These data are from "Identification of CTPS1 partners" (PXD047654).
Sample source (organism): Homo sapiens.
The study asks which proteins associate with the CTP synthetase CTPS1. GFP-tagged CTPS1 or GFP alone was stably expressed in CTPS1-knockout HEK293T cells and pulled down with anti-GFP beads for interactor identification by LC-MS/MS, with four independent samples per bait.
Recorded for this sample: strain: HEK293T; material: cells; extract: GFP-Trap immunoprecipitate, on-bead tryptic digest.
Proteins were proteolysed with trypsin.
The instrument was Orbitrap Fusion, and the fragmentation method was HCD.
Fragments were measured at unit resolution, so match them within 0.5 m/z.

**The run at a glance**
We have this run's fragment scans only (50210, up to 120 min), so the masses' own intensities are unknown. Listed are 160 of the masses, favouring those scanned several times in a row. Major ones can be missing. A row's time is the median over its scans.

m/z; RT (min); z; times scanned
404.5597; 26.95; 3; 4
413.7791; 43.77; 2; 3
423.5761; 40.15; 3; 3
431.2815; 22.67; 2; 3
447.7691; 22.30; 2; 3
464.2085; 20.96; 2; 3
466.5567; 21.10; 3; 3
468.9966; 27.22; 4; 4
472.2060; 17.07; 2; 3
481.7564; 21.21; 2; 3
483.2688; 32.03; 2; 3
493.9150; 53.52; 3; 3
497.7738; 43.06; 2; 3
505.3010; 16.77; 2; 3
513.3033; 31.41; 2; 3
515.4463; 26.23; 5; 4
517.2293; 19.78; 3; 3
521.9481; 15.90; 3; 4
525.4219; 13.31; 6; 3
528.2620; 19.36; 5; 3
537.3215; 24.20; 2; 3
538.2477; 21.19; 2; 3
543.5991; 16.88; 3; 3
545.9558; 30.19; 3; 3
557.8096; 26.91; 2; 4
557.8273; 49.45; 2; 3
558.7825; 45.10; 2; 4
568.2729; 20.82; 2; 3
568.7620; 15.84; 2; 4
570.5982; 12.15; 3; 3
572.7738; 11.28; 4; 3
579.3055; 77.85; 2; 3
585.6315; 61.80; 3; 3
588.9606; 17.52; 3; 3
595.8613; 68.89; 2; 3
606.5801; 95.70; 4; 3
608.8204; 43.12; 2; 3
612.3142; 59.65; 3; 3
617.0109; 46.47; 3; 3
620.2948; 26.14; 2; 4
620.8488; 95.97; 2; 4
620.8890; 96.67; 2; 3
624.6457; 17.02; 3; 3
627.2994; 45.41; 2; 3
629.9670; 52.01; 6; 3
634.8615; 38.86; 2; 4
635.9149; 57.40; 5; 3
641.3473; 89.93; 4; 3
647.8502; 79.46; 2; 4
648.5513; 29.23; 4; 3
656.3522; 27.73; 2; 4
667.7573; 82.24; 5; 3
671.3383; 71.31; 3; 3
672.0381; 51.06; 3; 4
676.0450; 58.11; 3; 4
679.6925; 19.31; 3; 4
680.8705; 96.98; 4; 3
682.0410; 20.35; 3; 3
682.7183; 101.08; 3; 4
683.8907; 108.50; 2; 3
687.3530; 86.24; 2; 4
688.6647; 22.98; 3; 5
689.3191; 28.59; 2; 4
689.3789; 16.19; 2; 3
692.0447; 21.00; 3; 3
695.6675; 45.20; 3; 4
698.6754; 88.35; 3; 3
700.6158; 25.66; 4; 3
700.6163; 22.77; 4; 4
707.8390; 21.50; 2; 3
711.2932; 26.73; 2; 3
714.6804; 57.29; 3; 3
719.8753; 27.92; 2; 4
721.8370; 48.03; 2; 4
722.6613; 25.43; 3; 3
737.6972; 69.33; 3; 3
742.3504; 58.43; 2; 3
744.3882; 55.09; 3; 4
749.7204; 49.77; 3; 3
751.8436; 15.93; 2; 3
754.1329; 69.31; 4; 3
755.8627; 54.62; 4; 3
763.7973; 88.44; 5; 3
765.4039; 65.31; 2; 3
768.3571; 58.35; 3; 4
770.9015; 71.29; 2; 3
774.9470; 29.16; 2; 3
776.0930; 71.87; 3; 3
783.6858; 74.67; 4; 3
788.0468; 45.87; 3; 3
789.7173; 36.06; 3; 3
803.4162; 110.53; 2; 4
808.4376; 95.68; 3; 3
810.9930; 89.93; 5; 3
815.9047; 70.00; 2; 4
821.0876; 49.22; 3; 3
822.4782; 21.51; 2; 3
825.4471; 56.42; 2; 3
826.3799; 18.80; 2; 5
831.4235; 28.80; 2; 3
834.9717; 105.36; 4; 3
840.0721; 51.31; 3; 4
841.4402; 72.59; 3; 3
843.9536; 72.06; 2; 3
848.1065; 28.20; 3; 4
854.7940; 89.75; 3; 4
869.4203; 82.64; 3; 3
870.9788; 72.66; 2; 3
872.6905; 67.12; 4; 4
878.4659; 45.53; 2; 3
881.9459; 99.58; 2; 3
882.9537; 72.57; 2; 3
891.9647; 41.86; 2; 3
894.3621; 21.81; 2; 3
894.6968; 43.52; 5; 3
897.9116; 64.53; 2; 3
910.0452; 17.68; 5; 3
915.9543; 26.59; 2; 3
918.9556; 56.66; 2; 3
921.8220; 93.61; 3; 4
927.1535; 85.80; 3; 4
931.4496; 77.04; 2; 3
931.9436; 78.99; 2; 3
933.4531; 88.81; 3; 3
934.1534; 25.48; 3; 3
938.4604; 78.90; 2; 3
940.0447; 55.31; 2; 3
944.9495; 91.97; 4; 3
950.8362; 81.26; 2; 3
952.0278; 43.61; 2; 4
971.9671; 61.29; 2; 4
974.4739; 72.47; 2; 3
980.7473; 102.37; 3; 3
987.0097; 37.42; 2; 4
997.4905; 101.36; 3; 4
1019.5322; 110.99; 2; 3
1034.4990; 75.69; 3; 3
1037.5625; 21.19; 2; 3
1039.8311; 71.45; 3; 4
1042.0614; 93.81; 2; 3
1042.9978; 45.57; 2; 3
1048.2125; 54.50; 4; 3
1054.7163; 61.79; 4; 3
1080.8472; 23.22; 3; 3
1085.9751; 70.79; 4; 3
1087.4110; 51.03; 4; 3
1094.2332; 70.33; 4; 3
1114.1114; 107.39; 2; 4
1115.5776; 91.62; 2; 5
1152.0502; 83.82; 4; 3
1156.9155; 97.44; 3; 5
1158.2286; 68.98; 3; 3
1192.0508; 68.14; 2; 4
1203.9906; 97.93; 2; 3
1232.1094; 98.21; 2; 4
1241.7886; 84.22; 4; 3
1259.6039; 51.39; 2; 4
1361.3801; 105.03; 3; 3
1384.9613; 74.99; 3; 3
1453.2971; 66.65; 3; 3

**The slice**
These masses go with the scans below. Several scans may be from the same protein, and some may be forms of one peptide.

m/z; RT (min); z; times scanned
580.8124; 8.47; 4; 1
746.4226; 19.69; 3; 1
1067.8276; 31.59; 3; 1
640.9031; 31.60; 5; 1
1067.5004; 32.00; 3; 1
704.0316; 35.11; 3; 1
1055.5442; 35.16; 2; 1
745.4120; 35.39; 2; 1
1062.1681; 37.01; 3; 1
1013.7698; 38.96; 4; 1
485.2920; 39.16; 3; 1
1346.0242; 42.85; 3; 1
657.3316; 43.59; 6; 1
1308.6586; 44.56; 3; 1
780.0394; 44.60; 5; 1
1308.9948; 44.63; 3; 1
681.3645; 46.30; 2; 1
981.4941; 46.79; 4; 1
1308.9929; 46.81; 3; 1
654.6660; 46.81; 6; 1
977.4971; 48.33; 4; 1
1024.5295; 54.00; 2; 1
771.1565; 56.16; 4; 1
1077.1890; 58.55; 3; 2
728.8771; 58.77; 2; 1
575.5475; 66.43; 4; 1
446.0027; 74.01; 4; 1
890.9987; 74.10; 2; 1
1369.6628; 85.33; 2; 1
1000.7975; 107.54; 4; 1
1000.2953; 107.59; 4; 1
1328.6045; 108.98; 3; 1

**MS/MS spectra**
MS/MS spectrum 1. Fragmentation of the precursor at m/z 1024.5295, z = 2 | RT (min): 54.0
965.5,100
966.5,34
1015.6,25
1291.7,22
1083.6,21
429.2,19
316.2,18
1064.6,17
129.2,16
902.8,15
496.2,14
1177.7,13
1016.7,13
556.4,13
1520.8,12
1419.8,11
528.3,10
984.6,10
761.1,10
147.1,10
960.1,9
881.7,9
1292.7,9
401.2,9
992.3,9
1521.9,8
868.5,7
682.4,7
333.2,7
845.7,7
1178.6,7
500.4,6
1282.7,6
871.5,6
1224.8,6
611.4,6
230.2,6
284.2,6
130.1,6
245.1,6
Annotated peaks: [(147.1, "y1"), (333.2, "y3"), (496.2, "y4"), (682.4, "y6"), (868.5, "y8"), (965.5, "y9"), (1064.6, "y10"), (1177.7, "y11"), (1291.7, "y12"), (1419.8, "y13"), (1520.8, "y14"), (761.1, "y14^2"), (902.8, "y17^2"), (960.1, "y18^2"), (245.1, "b2"), (316.2, "b3"), (429.2, "b4"), (528.3, "b5"), (871.5, "b8"), (984.6, "b9"), (1083.6, "b10"), (129.2, "y1-18"), (611.4, "b6-18"), (401.2, "a4"), (500.4, "a5"), (1015.6, "p-18^2"), (966.5, "y9 iso1"), (1178.6, "y11 iso1"), (1292.7, "y12 iso1"), (1521.9, "y14 iso1")]
Best match: EDALVTKNLVPGESVYGEK
Reliability: very strong, 99%

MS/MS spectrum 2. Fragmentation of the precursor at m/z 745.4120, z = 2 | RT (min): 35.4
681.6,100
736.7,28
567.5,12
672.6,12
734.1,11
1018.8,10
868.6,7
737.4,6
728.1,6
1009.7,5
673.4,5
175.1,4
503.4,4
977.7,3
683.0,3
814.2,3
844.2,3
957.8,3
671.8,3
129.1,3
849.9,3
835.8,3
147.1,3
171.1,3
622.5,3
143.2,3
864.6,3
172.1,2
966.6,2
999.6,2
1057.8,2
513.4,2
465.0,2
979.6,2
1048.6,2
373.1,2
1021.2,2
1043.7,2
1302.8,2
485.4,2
Annotated peaks: [(147.1, "y1"), (622.5, "y5"), (864.6, "y7"), (977.7, "y8"), (567.5, "y9^2"), (171.1, "b2"), (513.4, "b5"), (868.6, "b8"), (999.6, "b9"), (672.6, "b12^2"), (129.1, "y1-18"), (143.2, "a2"), (736.7, "p-18^2")]
Best match: AVADRLLEMTSRK
Reliability: very strong, 99%

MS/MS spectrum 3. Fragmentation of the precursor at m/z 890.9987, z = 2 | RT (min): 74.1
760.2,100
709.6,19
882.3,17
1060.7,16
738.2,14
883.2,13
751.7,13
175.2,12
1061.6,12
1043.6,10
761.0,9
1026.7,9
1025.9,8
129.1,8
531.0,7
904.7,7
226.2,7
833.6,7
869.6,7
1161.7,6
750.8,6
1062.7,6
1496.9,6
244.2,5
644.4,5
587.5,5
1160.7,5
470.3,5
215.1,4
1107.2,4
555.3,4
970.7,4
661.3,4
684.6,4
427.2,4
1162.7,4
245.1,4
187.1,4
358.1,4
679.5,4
Annotated peaks: [(175.2, "y1"), (738.2, "y5"), (1060.7, "y8"), (531.0, "y8^2"), (587.5, "y9^2"), (709.6, "y11^2"), (760.2, "y12^2"), (1043.6, "b9"), (1026.7, "b9-17"), (882.3, "p-18^2"), (1061.6, "y8 iso1")]
Best match: FDTPFLPKPLFFRR
Reliability: very strong, 99%

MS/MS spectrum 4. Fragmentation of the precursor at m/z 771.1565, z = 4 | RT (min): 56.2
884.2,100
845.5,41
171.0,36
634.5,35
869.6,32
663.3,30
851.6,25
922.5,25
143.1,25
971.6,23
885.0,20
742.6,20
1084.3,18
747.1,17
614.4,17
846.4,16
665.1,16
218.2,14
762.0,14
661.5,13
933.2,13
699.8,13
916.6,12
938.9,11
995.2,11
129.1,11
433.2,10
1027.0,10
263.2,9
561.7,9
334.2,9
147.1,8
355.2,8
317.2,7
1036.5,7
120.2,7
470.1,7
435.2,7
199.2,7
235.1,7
Annotated peaks: [(147.1, "y1"), (218.2, "y2"), (317.2, "y3"), (614.4, "y6"), (869.6, "y9"), (435.2, "y9^2"), (1036.5, "y10"), (661.5, "y13^2"), (1084.3, "y21^2"), (884.2, "y25^3"), (995.2, "y28^3"), (171.0, "b2"), (433.2, "b4"), (129.1, "y1-18"), (470.1, "y10-98^2"), (762.0, "b22-98^3"), (143.1, "a2"), (851.6, "y9-18 or y24^3"), (922.5, "y26^3 or b26^3"), (747.1, "p-98^4"), (120.2, "imm. F")]
Best match: VAFDPEQKPLHGVLKTPTSS(+79.97)PASSPLVAK
Reliability: strong, 90%

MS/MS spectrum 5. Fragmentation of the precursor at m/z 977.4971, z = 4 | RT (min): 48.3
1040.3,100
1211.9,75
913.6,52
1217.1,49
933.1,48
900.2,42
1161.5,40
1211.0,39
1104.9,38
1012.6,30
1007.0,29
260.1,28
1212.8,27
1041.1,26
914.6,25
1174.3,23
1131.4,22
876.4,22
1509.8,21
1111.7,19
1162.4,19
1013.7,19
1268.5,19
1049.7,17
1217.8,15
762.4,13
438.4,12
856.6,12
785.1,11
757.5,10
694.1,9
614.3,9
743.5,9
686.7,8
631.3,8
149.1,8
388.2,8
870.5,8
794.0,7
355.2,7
Annotated peaks: [(438.4, "y4"), (757.5, "y6"), (856.6, "y7"), (913.6, "y8"), (1012.6, "y9"), (1111.7, "y10"), (1040.3, "y18^2"), (694.1, "y18^3"), (1104.9, "y19^2"), (1161.5, "y20^2"), (1211.9, "y21^2"), (1268.5, "y22^2"), (1049.7, "y27^3"), (1174.3, "y30^3"), (1217.1, "y31^3"), (260.1, "b2"), (388.2, "b3"), (631.3, "b5"), (762.4, "b6"), (686.7, "b11^2"), (743.5, "b12^2"), (794.0, "b13^2"), (876.4, "b21^3"), (900.2, "b22^3"), (933.1, "b23^3"), (614.3, "b5-17"), (914.6, "y8 iso1"), (1013.7, "y9 iso1")]
Best match: MQQENMKPQEQLTLEPYERDHAVVVGVYRPPPK
Reliability: very strong, 99%

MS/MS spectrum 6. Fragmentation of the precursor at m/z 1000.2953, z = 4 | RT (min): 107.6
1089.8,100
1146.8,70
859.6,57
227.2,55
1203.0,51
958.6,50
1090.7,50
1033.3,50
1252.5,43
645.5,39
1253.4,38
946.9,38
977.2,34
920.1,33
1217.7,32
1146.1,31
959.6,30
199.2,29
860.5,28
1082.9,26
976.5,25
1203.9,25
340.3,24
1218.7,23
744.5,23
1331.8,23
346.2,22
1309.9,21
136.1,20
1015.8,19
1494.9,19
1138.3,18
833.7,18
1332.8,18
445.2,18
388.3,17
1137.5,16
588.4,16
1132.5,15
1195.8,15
Annotated peaks: [(388.3, "y3"), (588.4, "y5"), (645.5, "y6"), (744.5, "y7"), (859.6, "y8"), (958.6, "y9"), (1217.7, "y12"), (1331.8, "y13"), (1494.9, "y14"), (227.2, "b2"), (340.3, "b3"), (1146.1, "b21^2"), (1203.0, "b22^2"), (1252.5, "b23^2"), (946.9, "b26^3"), (199.2, "a2"), (1089.8, "b20^2 or y10"), (1137.5, "b32^3 or b21-18^2"), (136.1, "imm. Y"), (860.5, "y8 iso1"), (959.6, "y9 iso1"), (1218.7, "y12 iso1"), (1332.8, "y13 iso1")]
Best match: LLLPTPTVKQESKDVEENVGLIVYNGAMVDVGSLLQK with an M+1 precursor
Reliability: strong, 85%

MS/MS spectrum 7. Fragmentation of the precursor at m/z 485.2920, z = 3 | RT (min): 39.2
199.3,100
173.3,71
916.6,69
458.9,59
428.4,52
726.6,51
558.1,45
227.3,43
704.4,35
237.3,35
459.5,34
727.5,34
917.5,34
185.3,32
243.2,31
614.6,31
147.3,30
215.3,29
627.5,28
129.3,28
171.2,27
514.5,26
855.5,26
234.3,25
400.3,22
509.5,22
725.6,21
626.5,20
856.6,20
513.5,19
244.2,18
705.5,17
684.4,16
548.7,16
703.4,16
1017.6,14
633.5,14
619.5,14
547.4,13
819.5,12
Annotated peaks: [(147.3, "y1"), (234.3, "y2"), (619.5, "y5"), (819.5, "y7"), (916.6, "y8"), (458.9, "y8^2"), (1017.6, "y9"), (509.5, "y9^2"), (558.1, "y10^2"), (614.6, "y11^2"), (227.3, "b2"), (129.3, "y1-18"), (199.3, "a2"), (917.5, "y8 iso1")]
Best match: LLLPTPTVKQESK
Reliability: very strong, 99%

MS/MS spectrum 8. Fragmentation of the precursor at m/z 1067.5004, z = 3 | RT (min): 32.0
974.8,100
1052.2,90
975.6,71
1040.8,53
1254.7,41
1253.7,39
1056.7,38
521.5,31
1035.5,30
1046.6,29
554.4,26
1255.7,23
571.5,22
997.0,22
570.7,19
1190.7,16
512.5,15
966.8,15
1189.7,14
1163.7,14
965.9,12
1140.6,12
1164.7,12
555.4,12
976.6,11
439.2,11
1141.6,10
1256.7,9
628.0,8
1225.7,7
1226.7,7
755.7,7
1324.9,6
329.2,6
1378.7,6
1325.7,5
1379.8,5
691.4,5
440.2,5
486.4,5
Annotated peaks: [(329.2, "y3"), (554.4, "y5"), (691.4, "y6"), (1163.7, "y12"), (1378.7, "y14"), (755.7, "y15^2"), (974.8, "y19^2"), (521.5, "b9^2"), (1140.6, "b10"), (570.7, "b10^2"), (1253.7, "b11"), (439.2, "y4-18"), (512.5, "b9-18^2"), (1225.7, "a11"), (965.9, "y19-18^2 or y19-17^2"), (555.4, "y5 iso1"), (1141.6, "b10 iso1"), (1164.7, "y12 iso1"), (1379.8, "y14 iso1")]
Best match: AHREM(+15.99)LESAVLPPEDMSQSGPSGSHPQGPR
Reliability: strong, 90%

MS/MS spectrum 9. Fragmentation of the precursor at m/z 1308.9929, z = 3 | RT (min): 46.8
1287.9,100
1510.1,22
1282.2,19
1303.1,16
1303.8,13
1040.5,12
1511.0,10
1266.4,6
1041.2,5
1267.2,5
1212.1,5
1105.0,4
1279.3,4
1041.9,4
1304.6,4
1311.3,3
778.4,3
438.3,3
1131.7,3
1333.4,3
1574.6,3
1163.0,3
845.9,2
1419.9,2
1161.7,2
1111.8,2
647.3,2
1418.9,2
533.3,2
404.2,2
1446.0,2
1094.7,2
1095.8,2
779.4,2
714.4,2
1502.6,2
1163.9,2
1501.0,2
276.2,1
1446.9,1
Annotated peaks: [(438.3, "y4"), (1111.8, "y10"), (1282.2, "y12"), (1040.5, "y18^2"), (1212.1, "y21^2"), (533.3, "b4"), (647.3, "b5"), (778.4, "b6"), (1131.7, "b9"), (1163.0, "b29^3"), (779.4, "b6 iso1")]
Best match: M(+15.99)QQENMKPQEQLTLEPYERDHAVVVGVYRPPPK with an M+2 precursor
Reliability: strong, 85%

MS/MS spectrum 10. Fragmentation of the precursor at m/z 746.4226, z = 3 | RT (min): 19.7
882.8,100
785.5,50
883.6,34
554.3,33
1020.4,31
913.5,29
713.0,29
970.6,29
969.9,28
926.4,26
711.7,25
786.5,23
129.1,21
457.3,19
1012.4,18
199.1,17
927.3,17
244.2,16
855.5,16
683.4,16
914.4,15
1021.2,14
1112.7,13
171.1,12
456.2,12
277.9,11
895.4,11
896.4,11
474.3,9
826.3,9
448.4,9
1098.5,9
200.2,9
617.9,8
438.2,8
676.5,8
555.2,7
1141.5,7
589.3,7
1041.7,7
Annotated peaks: [(785.5, "y7"), (1041.7, "y9"), (1112.7, "y10"), (711.7, "y13^2"), (926.4, "y18^2"), (617.9, "y18^3"), (969.9, "y19^2"), (1020.4, "y20^2"), (713.0, "y21^3"), (199.1, "b2"), (895.4, "b10-18"), (554.3, "b12-18^2"), (171.1, "a2"), (456.2, "b5-18 or y4-18"), (474.3, "y4 or b5"), (882.8, "y17^2 or b18^2"), (913.5, "b10 or y8"), (786.5, "y7 iso1")]
Best match: TPTSSPASSPLVAKKPLTTTPR
Reliability: very strong, 99%

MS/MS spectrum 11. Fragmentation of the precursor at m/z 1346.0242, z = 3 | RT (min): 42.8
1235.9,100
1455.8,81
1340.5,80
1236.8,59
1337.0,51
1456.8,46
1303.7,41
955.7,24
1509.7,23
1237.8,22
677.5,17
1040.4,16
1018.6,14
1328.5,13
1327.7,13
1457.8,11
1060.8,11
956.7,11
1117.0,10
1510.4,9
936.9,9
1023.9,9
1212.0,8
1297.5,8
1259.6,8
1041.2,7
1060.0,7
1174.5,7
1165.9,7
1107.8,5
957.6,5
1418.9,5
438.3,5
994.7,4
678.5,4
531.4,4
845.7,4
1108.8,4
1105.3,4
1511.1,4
Annotated peaks: [(438.3, "y4"), (1418.9, "y13"), (1040.4, "y18^2"), (1212.0, "y21^2"), (1509.7, "y26^2"), (1060.8, "b27^3"), (994.7, "y9-18"), (1018.6, "b8 or b17-18^2")]
Best match: KMQQENMKPQEQLTLEPYERDHAVVVGVYRPPPK with an M+1 precursor
Reliability: very weak, 35%

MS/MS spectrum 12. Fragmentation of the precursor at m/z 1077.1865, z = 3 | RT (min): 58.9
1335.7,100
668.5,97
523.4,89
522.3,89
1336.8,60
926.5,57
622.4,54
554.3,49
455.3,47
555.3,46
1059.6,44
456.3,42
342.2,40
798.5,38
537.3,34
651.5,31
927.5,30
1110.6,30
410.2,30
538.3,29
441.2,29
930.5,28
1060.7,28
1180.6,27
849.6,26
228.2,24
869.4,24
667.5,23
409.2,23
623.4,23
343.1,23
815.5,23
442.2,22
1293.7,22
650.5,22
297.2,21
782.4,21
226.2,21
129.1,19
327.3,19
Annotated peaks: [(537.3, "y5"), (782.4, "y8"), (869.4, "y9"), (926.5, "y10"), (1110.6, "y12"), (1335.7, "y14"), (668.5, "y14^2"), (1180.6, "b11"), (1293.7, "b12"), (129.1, "y1-18"), (927.5, "y10 iso1"), (1336.8, "y14 iso1")]
Best match: VMSNLVEHNGVLESEAGQPQALGSSGTCSSLK
Reliability: strong, 90%

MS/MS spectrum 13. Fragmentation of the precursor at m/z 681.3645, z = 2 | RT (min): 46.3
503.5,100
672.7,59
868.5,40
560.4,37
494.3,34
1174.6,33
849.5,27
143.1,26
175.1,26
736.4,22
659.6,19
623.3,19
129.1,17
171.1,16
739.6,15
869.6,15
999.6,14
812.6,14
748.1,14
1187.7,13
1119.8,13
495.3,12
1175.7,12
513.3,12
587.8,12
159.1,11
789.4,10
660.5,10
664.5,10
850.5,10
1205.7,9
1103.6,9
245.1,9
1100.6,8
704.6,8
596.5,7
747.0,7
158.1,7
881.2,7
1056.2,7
Compared with scan 2, the neutral mass is about 128.10 Da lighter. The peaks in common include scan 2's b2, b5, b8 and b9. Moved by the same mass, divided by the ion's charge: that scan's y5 to 494.3 (y4 here), y7 to 736.4 (y6 here), y8 to 849.5 (y7 here), y9^2 to 503.5 (y8^2 here).
Annotated peaks: [(175.1, "y1"), (494.3, "y4"), (623.3, "y5"), (736.4, "y6"), (849.5, "y7"), (503.5, "y8^2"), (596.5, "y10^2"), (171.1, "b2"), (513.3, "b5"), (739.6, "b7"), (868.5, "b8"), (999.6, "b9"), (1100.6, "b10"), (1187.7, "b11"), (158.1, "y1-17"), (245.1, "y2-17"), (1103.6, "y9-17"), (1174.6, "y10-17"), (143.1, "a2"), (672.7, "p-18^2"), (869.6, "b8 iso1"), (1175.7, "y10-17 iso1")]
Best match: AVADRLLEMTSR
Reliability: very strong, 99%

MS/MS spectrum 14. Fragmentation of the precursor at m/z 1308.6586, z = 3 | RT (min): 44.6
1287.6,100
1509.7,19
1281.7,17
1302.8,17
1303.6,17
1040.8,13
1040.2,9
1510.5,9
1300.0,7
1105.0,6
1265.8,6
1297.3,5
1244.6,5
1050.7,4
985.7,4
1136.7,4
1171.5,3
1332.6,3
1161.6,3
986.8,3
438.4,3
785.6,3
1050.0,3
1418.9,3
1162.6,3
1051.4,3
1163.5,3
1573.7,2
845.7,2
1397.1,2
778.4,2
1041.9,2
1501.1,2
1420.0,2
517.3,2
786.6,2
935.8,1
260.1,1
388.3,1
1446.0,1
Annotated peaks: [(438.4, "y4"), (1281.7, "y12"), (1418.9, "y13"), (845.7, "y15^2"), (1040.2, "y18^2"), (1161.6, "y20^2"), (1332.6, "y23^2"), (1397.1, "y24^2"), (1509.7, "y26^2"), (1573.7, "y27^2"), (260.1, "b2"), (388.3, "b3"), (517.3, "b4"), (778.4, "b6"), (1302.8, "p-18^3"), (1420.0, "y13 iso1")]
Best match: MQQENM(+15.99)KPQEQLTLEPYERDHAVVVGVYRPPPK with an M+1 precursor
Reliability: strong, 85%

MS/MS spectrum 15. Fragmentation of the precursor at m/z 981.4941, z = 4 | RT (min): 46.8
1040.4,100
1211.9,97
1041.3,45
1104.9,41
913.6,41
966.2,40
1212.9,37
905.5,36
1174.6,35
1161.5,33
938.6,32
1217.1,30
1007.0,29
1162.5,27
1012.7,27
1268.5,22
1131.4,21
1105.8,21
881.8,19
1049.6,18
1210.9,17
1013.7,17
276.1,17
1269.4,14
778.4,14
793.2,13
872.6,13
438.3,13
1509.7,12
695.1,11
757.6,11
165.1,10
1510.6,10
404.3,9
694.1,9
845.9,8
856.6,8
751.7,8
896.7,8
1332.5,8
Compared with scan 5, this peptide measures about 15.99 Da heavier. Shared peaks include scan 5's y18^2, y18^3, y19^2, y20^2, y21^2, y22^2, y27^3 and y31^3. Moved by the same mass, divided by the ion's charge: scan 5's b2 to 276.1, b3 to 404.3, b6 to 778.4, b11^2 to 695.1, b12^2 to 751.7.
Annotated peaks: [(438.3, "y4"), (757.6, "y6"), (856.6, "y7"), (913.6, "y8"), (1012.7, "y9"), (1210.9, "y11"), (1040.4, "y18^2"), (694.1, "y18^3"), (1104.9, "y19^2"), (1161.5, "y20^2"), (1211.9, "y21^2"), (1268.5, "y22^2"), (1332.5, "y23^2"), (1509.7, "y26^2"), (1007.0, "y26^3"), (1049.6, "y27^3"), (1217.1, "y31^3"), (276.1, "b2"), (404.3, "b3"), (778.4, "b6"), (695.1, "b11^2"), (751.7, "b12^2"), (881.8, "b21^3"), (905.5, "b22^3"), (938.6, "b23^3"), (896.7, "y8-17"), (845.9, "y22^3 or y15^2"), (1013.7, "y9 iso1")]
Best match: M(+15.99)QQENMKPQEQLTLEPYERDHAVVVGVYRPPPK
Reliability: very strong, 98%

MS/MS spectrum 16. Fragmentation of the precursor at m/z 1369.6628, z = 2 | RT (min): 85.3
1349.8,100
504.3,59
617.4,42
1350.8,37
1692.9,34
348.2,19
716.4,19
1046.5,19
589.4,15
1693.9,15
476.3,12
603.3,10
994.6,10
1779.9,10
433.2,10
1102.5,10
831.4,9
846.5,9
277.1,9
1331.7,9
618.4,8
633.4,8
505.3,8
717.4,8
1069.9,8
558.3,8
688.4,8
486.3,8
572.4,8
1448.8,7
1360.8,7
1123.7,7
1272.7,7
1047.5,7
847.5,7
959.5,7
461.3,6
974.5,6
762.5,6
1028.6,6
Annotated peaks: [(633.4, "y5"), (762.5, "y6"), (994.6, "y8"), (1123.7, "y9"), (1349.8, "y11"), (1448.8, "y12"), (1692.9, "y14"), (1779.9, "y15"), (433.2, "b4"), (617.4, "b6"), (716.4, "b7"), (831.4, "b8"), (959.5, "b9"), (1046.5, "b10"), (1331.7, "y11-18"), (1028.6, "b10-18"), (1272.7, "b12-18"), (476.3, "a5"), (589.4, "a6"), (688.4, "a7"), (504.3, "b5 or y4"), (1360.8, "p-18^2"), (618.4, "b6 iso1"), (717.4, "b7 iso1"), (1047.5, "b10 iso1"), (1350.8, "y11 iso1"), (1693.9, "y14 iso1")]
Best match: GVFEAIVDQSPFVPEETMEEQKTK
Reliability: very strong, 98%

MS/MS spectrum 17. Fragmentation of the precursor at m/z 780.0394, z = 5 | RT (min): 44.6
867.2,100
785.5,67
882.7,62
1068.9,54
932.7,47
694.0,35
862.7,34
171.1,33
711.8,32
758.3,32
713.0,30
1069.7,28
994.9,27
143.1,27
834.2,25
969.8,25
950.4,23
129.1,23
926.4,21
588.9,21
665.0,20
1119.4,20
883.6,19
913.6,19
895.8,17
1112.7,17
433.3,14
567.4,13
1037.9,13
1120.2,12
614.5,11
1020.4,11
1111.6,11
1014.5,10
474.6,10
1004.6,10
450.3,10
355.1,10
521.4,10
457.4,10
Relative to scan 10, the neutral mass is about 1658.91 Da heavier. Shared peaks include scan 10's y7, y10, y18^2, y19^2, y20^2 and y21^3.
Annotated peaks: [(785.5, "y7"), (913.6, "y8"), (521.4, "y9^2"), (1112.7, "y10"), (834.2, "y16^2"), (882.7, "y17^2"), (926.4, "y18^2"), (969.8, "y19^2"), (1020.4, "y20^2"), (1068.9, "y21^2"), (713.0, "y21^3"), (1119.4, "y22^2"), (994.9, "y29^3"), (171.1, "b2"), (433.3, "b4"), (1014.5, "b19-18^2"), (143.1, "a2"), (457.4, "y8^2 or y4-17"), (711.8, "y13^2 or b20^3")]
Best match: VAFDPEQKPLHGVLKTPTSSPASSPLVAKKPLTTTPR
Reliability: strong, 90%

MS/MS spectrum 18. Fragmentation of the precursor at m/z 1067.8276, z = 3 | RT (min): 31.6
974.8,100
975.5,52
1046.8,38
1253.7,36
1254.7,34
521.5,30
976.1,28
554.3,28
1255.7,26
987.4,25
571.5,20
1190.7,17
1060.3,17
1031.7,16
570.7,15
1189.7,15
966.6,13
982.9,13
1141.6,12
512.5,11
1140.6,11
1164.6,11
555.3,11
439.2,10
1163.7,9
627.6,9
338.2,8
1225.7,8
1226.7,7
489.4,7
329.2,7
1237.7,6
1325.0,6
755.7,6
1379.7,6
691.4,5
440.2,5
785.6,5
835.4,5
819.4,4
Annotated peaks: [(329.2, "y3"), (554.3, "y5"), (691.4, "y6"), (835.4, "y8"), (1163.7, "y12"), (1379.7, "y14"), (974.8, "y19^2"), (1031.7, "y20^2"), (521.5, "b9^2"), (570.7, "b10^2"), (1253.7, "b11"), (627.6, "b11^2"), (1325.0, "b25^2"), (439.2, "y4-18"), (512.5, "b9-18^2"), (1225.7, "a11"), (1140.6, "b10 or b21^2"), (555.3, "y5 iso1"), (1254.7, "b11 iso1")]
Best match: AHREM(+15.99)LESAVLPPEDMSQ(+0.98)SGPSGSHPQGPR
Reliability: very weak, 30%

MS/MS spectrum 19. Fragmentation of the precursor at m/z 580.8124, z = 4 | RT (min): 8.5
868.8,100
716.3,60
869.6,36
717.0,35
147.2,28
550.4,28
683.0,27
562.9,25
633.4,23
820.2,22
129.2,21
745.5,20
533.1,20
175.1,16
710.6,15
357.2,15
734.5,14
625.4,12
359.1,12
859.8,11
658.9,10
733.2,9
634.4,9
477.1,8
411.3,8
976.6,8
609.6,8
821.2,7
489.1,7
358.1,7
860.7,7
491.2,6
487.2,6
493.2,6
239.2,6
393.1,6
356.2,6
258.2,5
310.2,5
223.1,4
Annotated peaks: [(147.2, "y1"), (633.4, "y6"), (734.5, "y7"), (976.6, "y9"), (489.1, "y9^2"), (609.6, "y11^2"), (820.2, "y16^2"), (868.8, "y17^2"), (625.4, "y18^3"), (716.3, "y21^3"), (745.5, "y22^3"), (175.1, "b2"), (129.2, "y1-18"), (859.8, "y17-18^2"), (658.9, "y12^2 or y19^3"), (634.4, "y6 iso1")]
Best match: SSTATHPPGPAVQLNKTPSSSKK
Reliability: very strong, 99%

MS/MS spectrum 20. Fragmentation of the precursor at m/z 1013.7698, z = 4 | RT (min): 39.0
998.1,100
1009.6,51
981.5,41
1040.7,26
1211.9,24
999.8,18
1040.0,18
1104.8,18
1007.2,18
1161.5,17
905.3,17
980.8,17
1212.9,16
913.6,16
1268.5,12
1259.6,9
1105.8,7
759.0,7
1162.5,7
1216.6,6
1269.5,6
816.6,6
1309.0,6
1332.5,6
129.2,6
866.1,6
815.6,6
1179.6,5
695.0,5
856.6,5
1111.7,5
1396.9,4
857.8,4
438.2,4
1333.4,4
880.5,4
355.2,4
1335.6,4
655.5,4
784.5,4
Annotated peaks: [(438.2, "y4"), (856.6, "y7"), (913.6, "y8"), (1111.7, "y10"), (1040.0, "y18^2"), (1104.8, "y19^2"), (1161.5, "y20^2"), (1211.9, "y21^2"), (1268.5, "y22^2"), (1332.5, "y23^2"), (1396.9, "y24^2"), (695.0, "b11^2"), (759.0, "b12^2"), (815.6, "b13^2"), (866.1, "b14^2"), (980.8, "b24^3"), (129.2, "y1-18"), (1259.6, "b10 or b20^2")]
Best match: KM(+15.99)QQENMKPQEQLTLEPYERDHAVVVGVYRPPPK with an M+1 precursor
Reliability: weak, 45%
Runners-up: KMQQENM(+15.99)KPQEQLTLEPYERDHAVVVGVYRPPPK with an M+1 precursor - weak, 45%

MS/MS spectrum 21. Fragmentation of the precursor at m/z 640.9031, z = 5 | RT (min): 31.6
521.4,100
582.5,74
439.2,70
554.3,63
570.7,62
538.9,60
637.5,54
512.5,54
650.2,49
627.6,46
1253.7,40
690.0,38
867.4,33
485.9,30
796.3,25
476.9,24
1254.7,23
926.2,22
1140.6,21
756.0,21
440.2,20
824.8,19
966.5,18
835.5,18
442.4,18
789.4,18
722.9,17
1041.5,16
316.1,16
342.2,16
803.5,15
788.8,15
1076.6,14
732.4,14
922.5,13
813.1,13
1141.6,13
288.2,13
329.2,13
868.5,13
Same neutral mass as scan 8, at another charge and at about the same time. Shared peaks include that scan's b9^2, b10, b10^2, b11, y3 and y5.
Annotated peaks: [(329.2, "y3"), (554.3, "y5"), (835.5, "y8"), (922.5, "y9"), (1076.6, "y11"), (538.9, "y11^2"), (582.5, "y12^2"), (690.0, "y14^2"), (813.1, "y16^2"), (926.2, "y18^2"), (650.2, "y19^3"), (442.4, "b7^2"), (485.9, "b8^2"), (1041.5, "b9"), (521.4, "b9^2"), (1140.6, "b10"), (570.7, "b10^2"), (1253.7, "b11"), (627.6, "b11^2"), (788.8, "b14^2"), (439.2, "y4-18"), (440.2, "y4-18 iso1"), (1141.6, "b10 iso1"), (1254.7, "b11 iso1")]
Best match: AHREM(+15.99)LESAVLPPEDMSQSGPSGSHPQGPR
Reliability: very strong, 99%

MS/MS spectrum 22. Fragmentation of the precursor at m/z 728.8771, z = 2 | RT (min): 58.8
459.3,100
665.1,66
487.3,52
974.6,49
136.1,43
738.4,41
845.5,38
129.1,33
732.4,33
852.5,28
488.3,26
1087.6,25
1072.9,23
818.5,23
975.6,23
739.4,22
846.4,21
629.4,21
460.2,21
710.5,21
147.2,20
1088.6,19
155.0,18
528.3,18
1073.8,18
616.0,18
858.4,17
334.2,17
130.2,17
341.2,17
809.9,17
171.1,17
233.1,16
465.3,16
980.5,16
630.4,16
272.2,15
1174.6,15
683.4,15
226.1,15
Annotated peaks: [(147.2, "y1"), (459.3, "y4"), (629.4, "y6"), (732.4, "y7"), (845.5, "y8"), (974.6, "y9"), (1087.6, "y10"), (1174.6, "y11"), (665.1, "y13^2"), (129.1, "b2"), (226.1, "b3"), (465.3, "b6-18"), (980.5, "b11-18"), (460.2, "y4 iso1"), (846.4, "y8 iso1"), (975.6, "y9 iso1"), (1088.6, "y10 iso1")]
Best match: AGPGSLELCGLPSQK
Reliability: very strong, 99%

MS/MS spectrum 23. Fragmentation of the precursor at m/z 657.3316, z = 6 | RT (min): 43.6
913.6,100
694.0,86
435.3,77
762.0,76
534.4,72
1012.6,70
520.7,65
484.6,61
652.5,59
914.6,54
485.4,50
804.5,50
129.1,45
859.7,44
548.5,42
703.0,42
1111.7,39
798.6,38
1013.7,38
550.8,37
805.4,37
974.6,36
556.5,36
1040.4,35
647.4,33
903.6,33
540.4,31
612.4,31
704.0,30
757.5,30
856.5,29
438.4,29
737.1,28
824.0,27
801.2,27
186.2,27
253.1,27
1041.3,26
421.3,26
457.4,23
Against scan 15, the neutral mass is about 16.00 Da heavier. Shared peaks include scan 15's y4, y6, y7, y8, y9, y18^2 and y18^3. Moved by the same mass, divided by the ion's charge: that scan's b11^2 to 703.0.
Annotated peaks: [(438.4, "y4"), (757.5, "y6"), (856.5, "y7"), (913.6, "y8"), (457.4, "y8^2"), (1012.6, "y9"), (1111.7, "y10"), (556.5, "y10^2"), (1040.4, "y18^2"), (694.0, "y18^3"), (737.1, "y19^3"), (974.6, "y25^3"), (647.4, "b5"), (703.0, "b11^2"), (129.1, "y1-18"), (421.3, "y4-17"), (801.2, "b13-18^2"), (914.6, "y8 iso1"), (1013.7, "y9 iso1")]
Best match: M(+15.99)QQENM(+15.99)KPQEQLTLEPYERDHAVVVGVYRPPPK
Reliability: strong, 90%

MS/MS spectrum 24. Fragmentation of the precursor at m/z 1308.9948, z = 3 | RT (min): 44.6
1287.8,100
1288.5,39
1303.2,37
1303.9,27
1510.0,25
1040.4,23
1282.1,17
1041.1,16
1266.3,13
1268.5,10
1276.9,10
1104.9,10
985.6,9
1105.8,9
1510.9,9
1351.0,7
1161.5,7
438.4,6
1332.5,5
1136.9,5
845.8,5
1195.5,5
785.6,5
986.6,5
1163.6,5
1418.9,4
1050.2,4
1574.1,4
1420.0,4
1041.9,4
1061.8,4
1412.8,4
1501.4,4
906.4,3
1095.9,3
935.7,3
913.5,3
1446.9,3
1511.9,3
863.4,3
Annotated peaks: [(438.4, "y4"), (913.5, "y8"), (1418.9, "y13"), (1040.4, "y18^2"), (1104.9, "y19^2"), (1268.5, "y22^2"), (1332.5, "y23^2"), (906.4, "b7"), (1195.5, "b19^2"), (985.6, "b8-18"), (986.6, "b8-18 iso1"), (1420.0, "y13 iso1")]
Best match: M(+15.99)QQENMKPQEQLTLEPYERDHAVVVGVYRPPPK with an M+2 precursor
Reliability: weak, 50%
Runners-up: MQQENM(+15.99)KPQEQLTLEPYERDHAVVVGVYRPPPK with an M+2 precursor - weak, 40%

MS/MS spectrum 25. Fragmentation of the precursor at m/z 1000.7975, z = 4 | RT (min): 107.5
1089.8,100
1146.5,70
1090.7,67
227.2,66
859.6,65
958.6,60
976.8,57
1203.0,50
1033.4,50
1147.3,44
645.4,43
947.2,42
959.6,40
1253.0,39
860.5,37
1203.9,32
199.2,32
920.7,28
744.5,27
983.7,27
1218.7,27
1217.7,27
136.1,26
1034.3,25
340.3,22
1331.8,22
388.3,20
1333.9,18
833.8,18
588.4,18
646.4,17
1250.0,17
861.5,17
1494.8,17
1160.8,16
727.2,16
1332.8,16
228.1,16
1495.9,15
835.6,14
Annotated peaks: [(388.3, "y3"), (588.4, "y5"), (645.4, "y6"), (744.5, "y7"), (859.6, "y8"), (958.6, "y9"), (1160.8, "y11"), (1217.7, "y12"), (1331.8, "y13"), (1494.8, "y14"), (227.2, "b2"), (340.3, "b3"), (835.6, "b8"), (1089.8, "b20^2"), (727.2, "b20^3"), (1146.5, "b21^2"), (1203.0, "b22^2"), (1333.9, "b24^2"), (199.2, "a2"), (136.1, "imm. Y"), (646.4, "y6 iso1"), (860.5, "y8 iso1"), (959.6, "y9 iso1"), (1332.8, "y13 iso1"), (1495.9, "y14 iso1")]
Best match: LLLPTPTVKQESKDVEENVGLIVYNGAMVDVGSLLQK with an M+3 precursor
Reliability: strong, 85%

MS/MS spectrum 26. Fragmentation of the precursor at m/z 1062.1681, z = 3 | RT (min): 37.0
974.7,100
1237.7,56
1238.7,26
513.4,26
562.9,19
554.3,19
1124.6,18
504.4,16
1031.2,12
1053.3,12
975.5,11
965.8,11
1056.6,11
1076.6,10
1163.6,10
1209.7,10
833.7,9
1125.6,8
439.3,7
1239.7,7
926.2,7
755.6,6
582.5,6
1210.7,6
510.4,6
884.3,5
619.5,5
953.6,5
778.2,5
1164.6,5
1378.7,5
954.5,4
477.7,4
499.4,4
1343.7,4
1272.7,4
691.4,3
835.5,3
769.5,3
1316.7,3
Relative to scan 21, this peptide measures about 16.00 Da lighter. Shared peaks include scan 21's y5, y8, y11, y12^2 and y18^2. Shifted by that mass, divided by the ion's charge: that scan's b8^2 to 477.7, b9^2 to 513.4, b10 to 1124.6, b10^2 to 562.9, b11 to 1237.7.
Annotated peaks: [(554.3, "y5"), (691.4, "y6"), (835.5, "y8"), (510.4, "y10^2"), (1076.6, "y11"), (1163.6, "y12"), (582.5, "y12^2"), (1378.7, "y14"), (755.6, "y15^2"), (926.2, "y18^2"), (974.7, "y19^2"), (1031.2, "y20^2"), (477.7, "b8^2"), (513.4, "b9^2"), (1124.6, "b10"), (562.9, "b10^2"), (1237.7, "b11"), (619.5, "b11^2"), (439.3, "y4-18"), (1209.7, "a11"), (504.4, "b9-18^2 or y15^3"), (1125.6, "b10 iso1"), (1164.6, "y12 iso1"), (1238.7, "b11 iso1")]
Best match: AHREMLESAVLPPEDMSQSGPSGSHPQGPR
Reliability: strong, 90%

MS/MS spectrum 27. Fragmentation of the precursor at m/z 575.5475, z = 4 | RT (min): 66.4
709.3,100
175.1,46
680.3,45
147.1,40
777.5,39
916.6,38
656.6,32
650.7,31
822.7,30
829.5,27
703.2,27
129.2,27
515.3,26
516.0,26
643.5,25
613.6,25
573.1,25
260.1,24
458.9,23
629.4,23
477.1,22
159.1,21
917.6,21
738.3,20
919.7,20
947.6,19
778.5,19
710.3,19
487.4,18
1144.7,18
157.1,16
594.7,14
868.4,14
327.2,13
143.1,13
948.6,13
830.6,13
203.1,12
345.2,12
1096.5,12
Annotated peaks: [(643.5, "y5"), (829.5, "y6"), (916.6, "y7"), (458.9, "y7^2"), (1144.7, "y9"), (573.1, "y9^2"), (629.4, "y10^2"), (822.7, "y14^2"), (594.7, "y15^3"), (919.7, "y16^2"), (613.6, "y16^3"), (656.6, "y17^3"), (680.3, "y18^3"), (738.3, "y20^3"), (260.1, "b6^2"), (147.1, "a2"), (157.1, "b2-18 or y1-18"), (175.1, "y1 or b2"), (515.3, "y8^2 or y13^3"), (709.3, "y19^3 or b20^3"), (159.1, "imm. W"), (830.6, "y6 iso1"), (917.6, "y7 iso1")]
Best match: SSSAEGHTDAVLDLSWNKLIR
Reliability: very strong, 99%

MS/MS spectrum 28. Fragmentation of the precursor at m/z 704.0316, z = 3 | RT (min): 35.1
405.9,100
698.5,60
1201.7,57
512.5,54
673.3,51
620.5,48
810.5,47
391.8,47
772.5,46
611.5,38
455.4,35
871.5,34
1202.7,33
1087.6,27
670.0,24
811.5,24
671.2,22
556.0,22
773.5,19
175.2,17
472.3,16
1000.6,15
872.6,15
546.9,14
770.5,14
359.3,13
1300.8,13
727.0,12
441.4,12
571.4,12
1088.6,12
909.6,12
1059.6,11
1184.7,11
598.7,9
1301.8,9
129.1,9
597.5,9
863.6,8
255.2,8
Annotated peaks: [(175.2, "y1"), (359.3, "y3"), (472.3, "y4"), (571.4, "y5"), (772.5, "y7"), (871.5, "y8"), (1000.6, "y9"), (1087.6, "y10"), (1201.7, "y11"), (1300.8, "y12"), (673.3, "b6"), (810.5, "b7"), (405.9, "b7^2"), (909.6, "b8"), (455.4, "b8^2"), (512.5, "b9^2"), (556.0, "b10^2"), (620.5, "b11^2"), (670.0, "b12^2"), (727.0, "b13^2"), (770.5, "b14^2"), (255.2, "y2-17"), (611.5, "b11-18^2"), (129.1, "a1"), (773.5, "y7 iso1"), (811.5, "b7 iso1"), (872.6, "y8 iso1"), (1088.6, "y10 iso1"), (1202.7, "y11 iso1"), (1301.8, "y12 iso1")]
Best match: RPGQSFHVNSEVNSVLSPR
Reliability: very strong, 99%

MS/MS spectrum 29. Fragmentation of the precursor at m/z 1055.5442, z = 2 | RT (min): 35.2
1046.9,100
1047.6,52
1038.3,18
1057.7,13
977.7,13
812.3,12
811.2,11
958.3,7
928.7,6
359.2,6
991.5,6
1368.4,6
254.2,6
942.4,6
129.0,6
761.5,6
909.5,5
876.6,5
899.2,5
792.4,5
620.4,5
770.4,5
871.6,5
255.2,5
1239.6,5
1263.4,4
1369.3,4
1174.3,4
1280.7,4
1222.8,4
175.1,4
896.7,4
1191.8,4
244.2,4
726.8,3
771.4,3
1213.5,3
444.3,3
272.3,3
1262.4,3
The same neutral mass as scan 28, at another charge and at about the same time. Recurring here: scan 28's b8, b14^2, y1, y3 and y8.
Annotated peaks: [(175.1, "y1"), (272.3, "y2"), (359.2, "y3"), (871.6, "y8"), (977.7, "y18^2"), (909.5, "b8"), (1239.6, "b11"), (770.4, "b14^2"), (792.4, "b7-18"), (129.0, "a1"), (1046.9, "p-18^2")]
Best match: RPGQSFHVNSEVNSVLSPR
Reliability: very strong, 99%

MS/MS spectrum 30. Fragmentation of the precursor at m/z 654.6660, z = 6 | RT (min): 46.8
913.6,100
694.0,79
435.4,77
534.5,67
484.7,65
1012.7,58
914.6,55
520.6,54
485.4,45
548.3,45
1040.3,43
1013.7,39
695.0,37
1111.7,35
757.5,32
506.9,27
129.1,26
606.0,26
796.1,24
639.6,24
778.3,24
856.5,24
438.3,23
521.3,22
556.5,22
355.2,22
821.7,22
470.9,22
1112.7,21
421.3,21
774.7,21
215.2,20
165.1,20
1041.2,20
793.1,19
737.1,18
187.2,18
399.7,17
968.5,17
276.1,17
The same neutral mass as scan 15, in a different charge state and at about the same time. The peaks in common include scan 15's b6, y4, y6, y7, y8, y9, y18^2 and y18^3.
Annotated peaks: [(438.3, "y4"), (757.5, "y6"), (856.5, "y7"), (913.6, "y8"), (1012.7, "y9"), (506.9, "y9^2"), (1111.7, "y10"), (556.5, "y10^2"), (606.0, "y11^2"), (1040.3, "y18^2"), (694.0, "y18^3"), (737.1, "y19^3"), (774.7, "y20^3"), (276.1, "b2"), (778.3, "b6"), (129.1, "y1-18"), (421.3, "y4-17"), (914.6, "y8 iso1"), (1013.7, "y9 iso1"), (1112.7, "y10 iso1")]
Best match: M(+15.99)QQENMKPQEQLTLEPYERDHAVVVGVYRPPPK
Reliability: moderate, 80%
Runners-up: MQQENM(+15.99)KPQEQLTLEPYERDHAVVVGVYRPPPK - very weak, 5%

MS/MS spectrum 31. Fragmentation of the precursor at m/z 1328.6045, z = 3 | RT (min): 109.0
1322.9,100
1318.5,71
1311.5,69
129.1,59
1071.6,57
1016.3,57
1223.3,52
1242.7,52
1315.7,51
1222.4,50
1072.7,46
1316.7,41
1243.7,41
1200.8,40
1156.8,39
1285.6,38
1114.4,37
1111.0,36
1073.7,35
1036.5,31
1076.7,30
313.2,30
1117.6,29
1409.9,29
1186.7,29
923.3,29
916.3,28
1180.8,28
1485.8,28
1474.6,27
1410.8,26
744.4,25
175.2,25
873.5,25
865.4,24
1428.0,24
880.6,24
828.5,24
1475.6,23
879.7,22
Annotated peaks: [(175.2, "y1"), (1071.6, "y8"), (1242.7, "y10"), (1485.8, "y12"), (865.4, "y14^2"), (923.3, "y15^2"), (1016.3, "y16^2"), (1222.4, "y20^2"), (1315.7, "y22^2"), (1409.9, "y24^2"), (1474.6, "y25^2"), (744.4, "b6"), (873.5, "b7"), (1036.5, "b8"), (1243.7, "y10 iso1")]
Best match: LKEEEDEYETSGEGQDIWDMLDKGNPFQFYLTR with an M+1 precursor
Reliability: strong, 90%

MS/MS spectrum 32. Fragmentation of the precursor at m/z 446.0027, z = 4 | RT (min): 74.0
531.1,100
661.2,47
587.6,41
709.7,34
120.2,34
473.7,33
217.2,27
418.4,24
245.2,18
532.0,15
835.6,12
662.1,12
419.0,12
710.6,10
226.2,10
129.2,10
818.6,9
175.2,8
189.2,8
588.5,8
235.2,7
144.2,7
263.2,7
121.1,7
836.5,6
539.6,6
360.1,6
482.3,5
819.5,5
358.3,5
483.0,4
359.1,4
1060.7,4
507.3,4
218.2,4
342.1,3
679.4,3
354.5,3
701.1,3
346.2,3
Same neutral mass as scan 3, at another charge and at about the same time. Recurring here: that scan's y1, y8, y8^2, y9^2 and y11^2.
Annotated peaks: [(175.2, "y1"), (835.6, "y6"), (418.4, "y6^2"), (482.3, "y7^2"), (1060.7, "y8"), (531.1, "y8^2"), (354.5, "y8^3"), (587.6, "y9^2"), (661.2, "y10^2"), (709.7, "y11^2"), (507.3, "y12^3"), (263.2, "b2"), (245.2, "b2-18"), (346.2, "b3-18"), (235.2, "a2"), (473.7, "b8^2 or y11^3"), (818.6, "b7 or y6-17"), (120.2, "imm. F"), (836.5, "y6 iso1")]
Best match: FDTPFLPKPLFFRR
Reliability: very strong, 99%

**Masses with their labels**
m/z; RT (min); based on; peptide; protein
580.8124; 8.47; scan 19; SSTATHPPGPAVQLNKTPSSSKK; RRP1B
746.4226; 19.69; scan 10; TPTSSPASSPLVAKKPLTTTPR; RRP1B
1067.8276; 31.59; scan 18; AHREM(+15.99)LESAVLPPEDMSQ(+0.98)SGPSGSHPQGPR (only a guess); RRP1B, if the peptide is right
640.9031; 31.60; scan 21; AHREM(+15.99)LESAVLPPEDMSQSGPSGSHPQGPR; RRP1B
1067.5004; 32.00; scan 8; AHREM(+15.99)LESAVLPPEDMSQSGPSGSHPQGPR; RRP1B
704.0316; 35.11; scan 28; RPGQSFHVNSEVNSVLSPR; PUM1
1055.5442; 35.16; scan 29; RPGQSFHVNSEVNSVLSPR; PUM1
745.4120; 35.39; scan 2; AVADRLLEMTSRK; RRP1B
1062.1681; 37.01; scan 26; AHREMLESAVLPPEDMSQSGPSGSHPQGPR; RRP1B
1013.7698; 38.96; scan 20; KM(+15.99)QQENMKPQEQLTLEPYERDHAVVVGVYRPPPK with an M+1 precursor (site uncertain); FBL
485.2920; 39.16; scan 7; LLLPTPTVKQESK; CCAR1
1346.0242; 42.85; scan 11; KMQQENMKPQEQLTLEPYERDHAVVVGVYRPPPK with an M+1 precursor (only a guess); FBL, if the peptide is right
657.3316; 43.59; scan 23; M(+15.99)QQENM(+15.99)KPQEQLTLEPYERDHAVVVGVYRPPPK; FBL
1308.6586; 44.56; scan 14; MQQENM(+15.99)KPQEQLTLEPYERDHAVVVGVYRPPPK with an M+1 precursor; FBL
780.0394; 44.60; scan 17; VAFDPEQKPLHGVLKTPTSSPASSPLVAKKPLTTTPR; RRP1B
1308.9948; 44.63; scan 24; M(+15.99)QQENMKPQEQLTLEPYERDHAVVVGVYRPPPK with an M+2 precursor (site uncertain); FBL
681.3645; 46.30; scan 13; AVADRLLEMTSR; RRP1B
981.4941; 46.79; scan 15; M(+15.99)QQENMKPQEQLTLEPYERDHAVVVGVYRPPPK; FBL
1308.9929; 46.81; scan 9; M(+15.99)QQENMKPQEQLTLEPYERDHAVVVGVYRPPPK with an M+2 precursor; FBL
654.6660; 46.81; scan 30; M(+15.99)QQENMKPQEQLTLEPYERDHAVVVGVYRPPPK (site uncertain); FBL
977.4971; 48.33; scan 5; MQQENMKPQEQLTLEPYERDHAVVVGVYRPPPK; FBL
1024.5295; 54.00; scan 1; EDALVTKNLVPGESVYGEK; FBL
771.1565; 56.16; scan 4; VAFDPEQKPLHGVLKTPTSS(+79.97)PASSPLVAK; RRP1B
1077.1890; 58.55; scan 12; VMSNLVEHNGVLESEAGQPQALGSSGTCSSLK; RRP1B
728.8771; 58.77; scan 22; AGPGSLELCGLPSQK; RRP1B
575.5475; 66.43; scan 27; SSSAEGHTDAVLDLSWNKLIR; PWP1
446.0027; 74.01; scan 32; FDTPFLPKPLFFRR; RRP1B
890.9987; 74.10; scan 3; FDTPFLPKPLFFRR; RRP1B
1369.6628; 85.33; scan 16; GVFEAIVDQSPFVPEETMEEQKTK; RRP1B
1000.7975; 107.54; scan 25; LLLPTPTVKQESKDVEENVGLIVYNGAMVDVGSLLQK with an M+3 precursor; CCAR1
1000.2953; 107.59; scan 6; LLLPTPTVKQESKDVEENVGLIVYNGAMVDVGSLLQK with an M+1 precursor; CCAR1
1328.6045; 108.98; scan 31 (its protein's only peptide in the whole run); LKEEEDEYETSGEGQDIWDMLDKGNPFQFYLTR with an M+1 precursor; TDP1 (rests on one peptide)

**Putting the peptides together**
- Scans 1, 5, 9, 14, 15, 20, 23, 24 and 30: 3 peptides of rRNA 2'-O-methyltransferase fibrillarin (FBL, P22087). These scans cover residues 103-121 and 285-318 of its 321 residues. Scan 11 may belong here too.
- Scans 2, 3, 4, 8, 10, 12, 13, 16, 17, 19, 21, 22, 26 and 32: 11 peptides of Ribosomal RNA processing protein 1 homolog B (RRP1B, Q14684). These scans cover residues 215-238, 302-314, 482-511, 575-589, 601-632, 645-658, 661-683 and 713-749 of its 758 residues. Scan 18 may belong here too.
- Scans 6, 7 and 25: 2 peptides of Cell division cycle and apoptosis regulator protein 1 (CCAR1, Q8IX12). These scans cover residues 1004-1040 of its 1150 residues.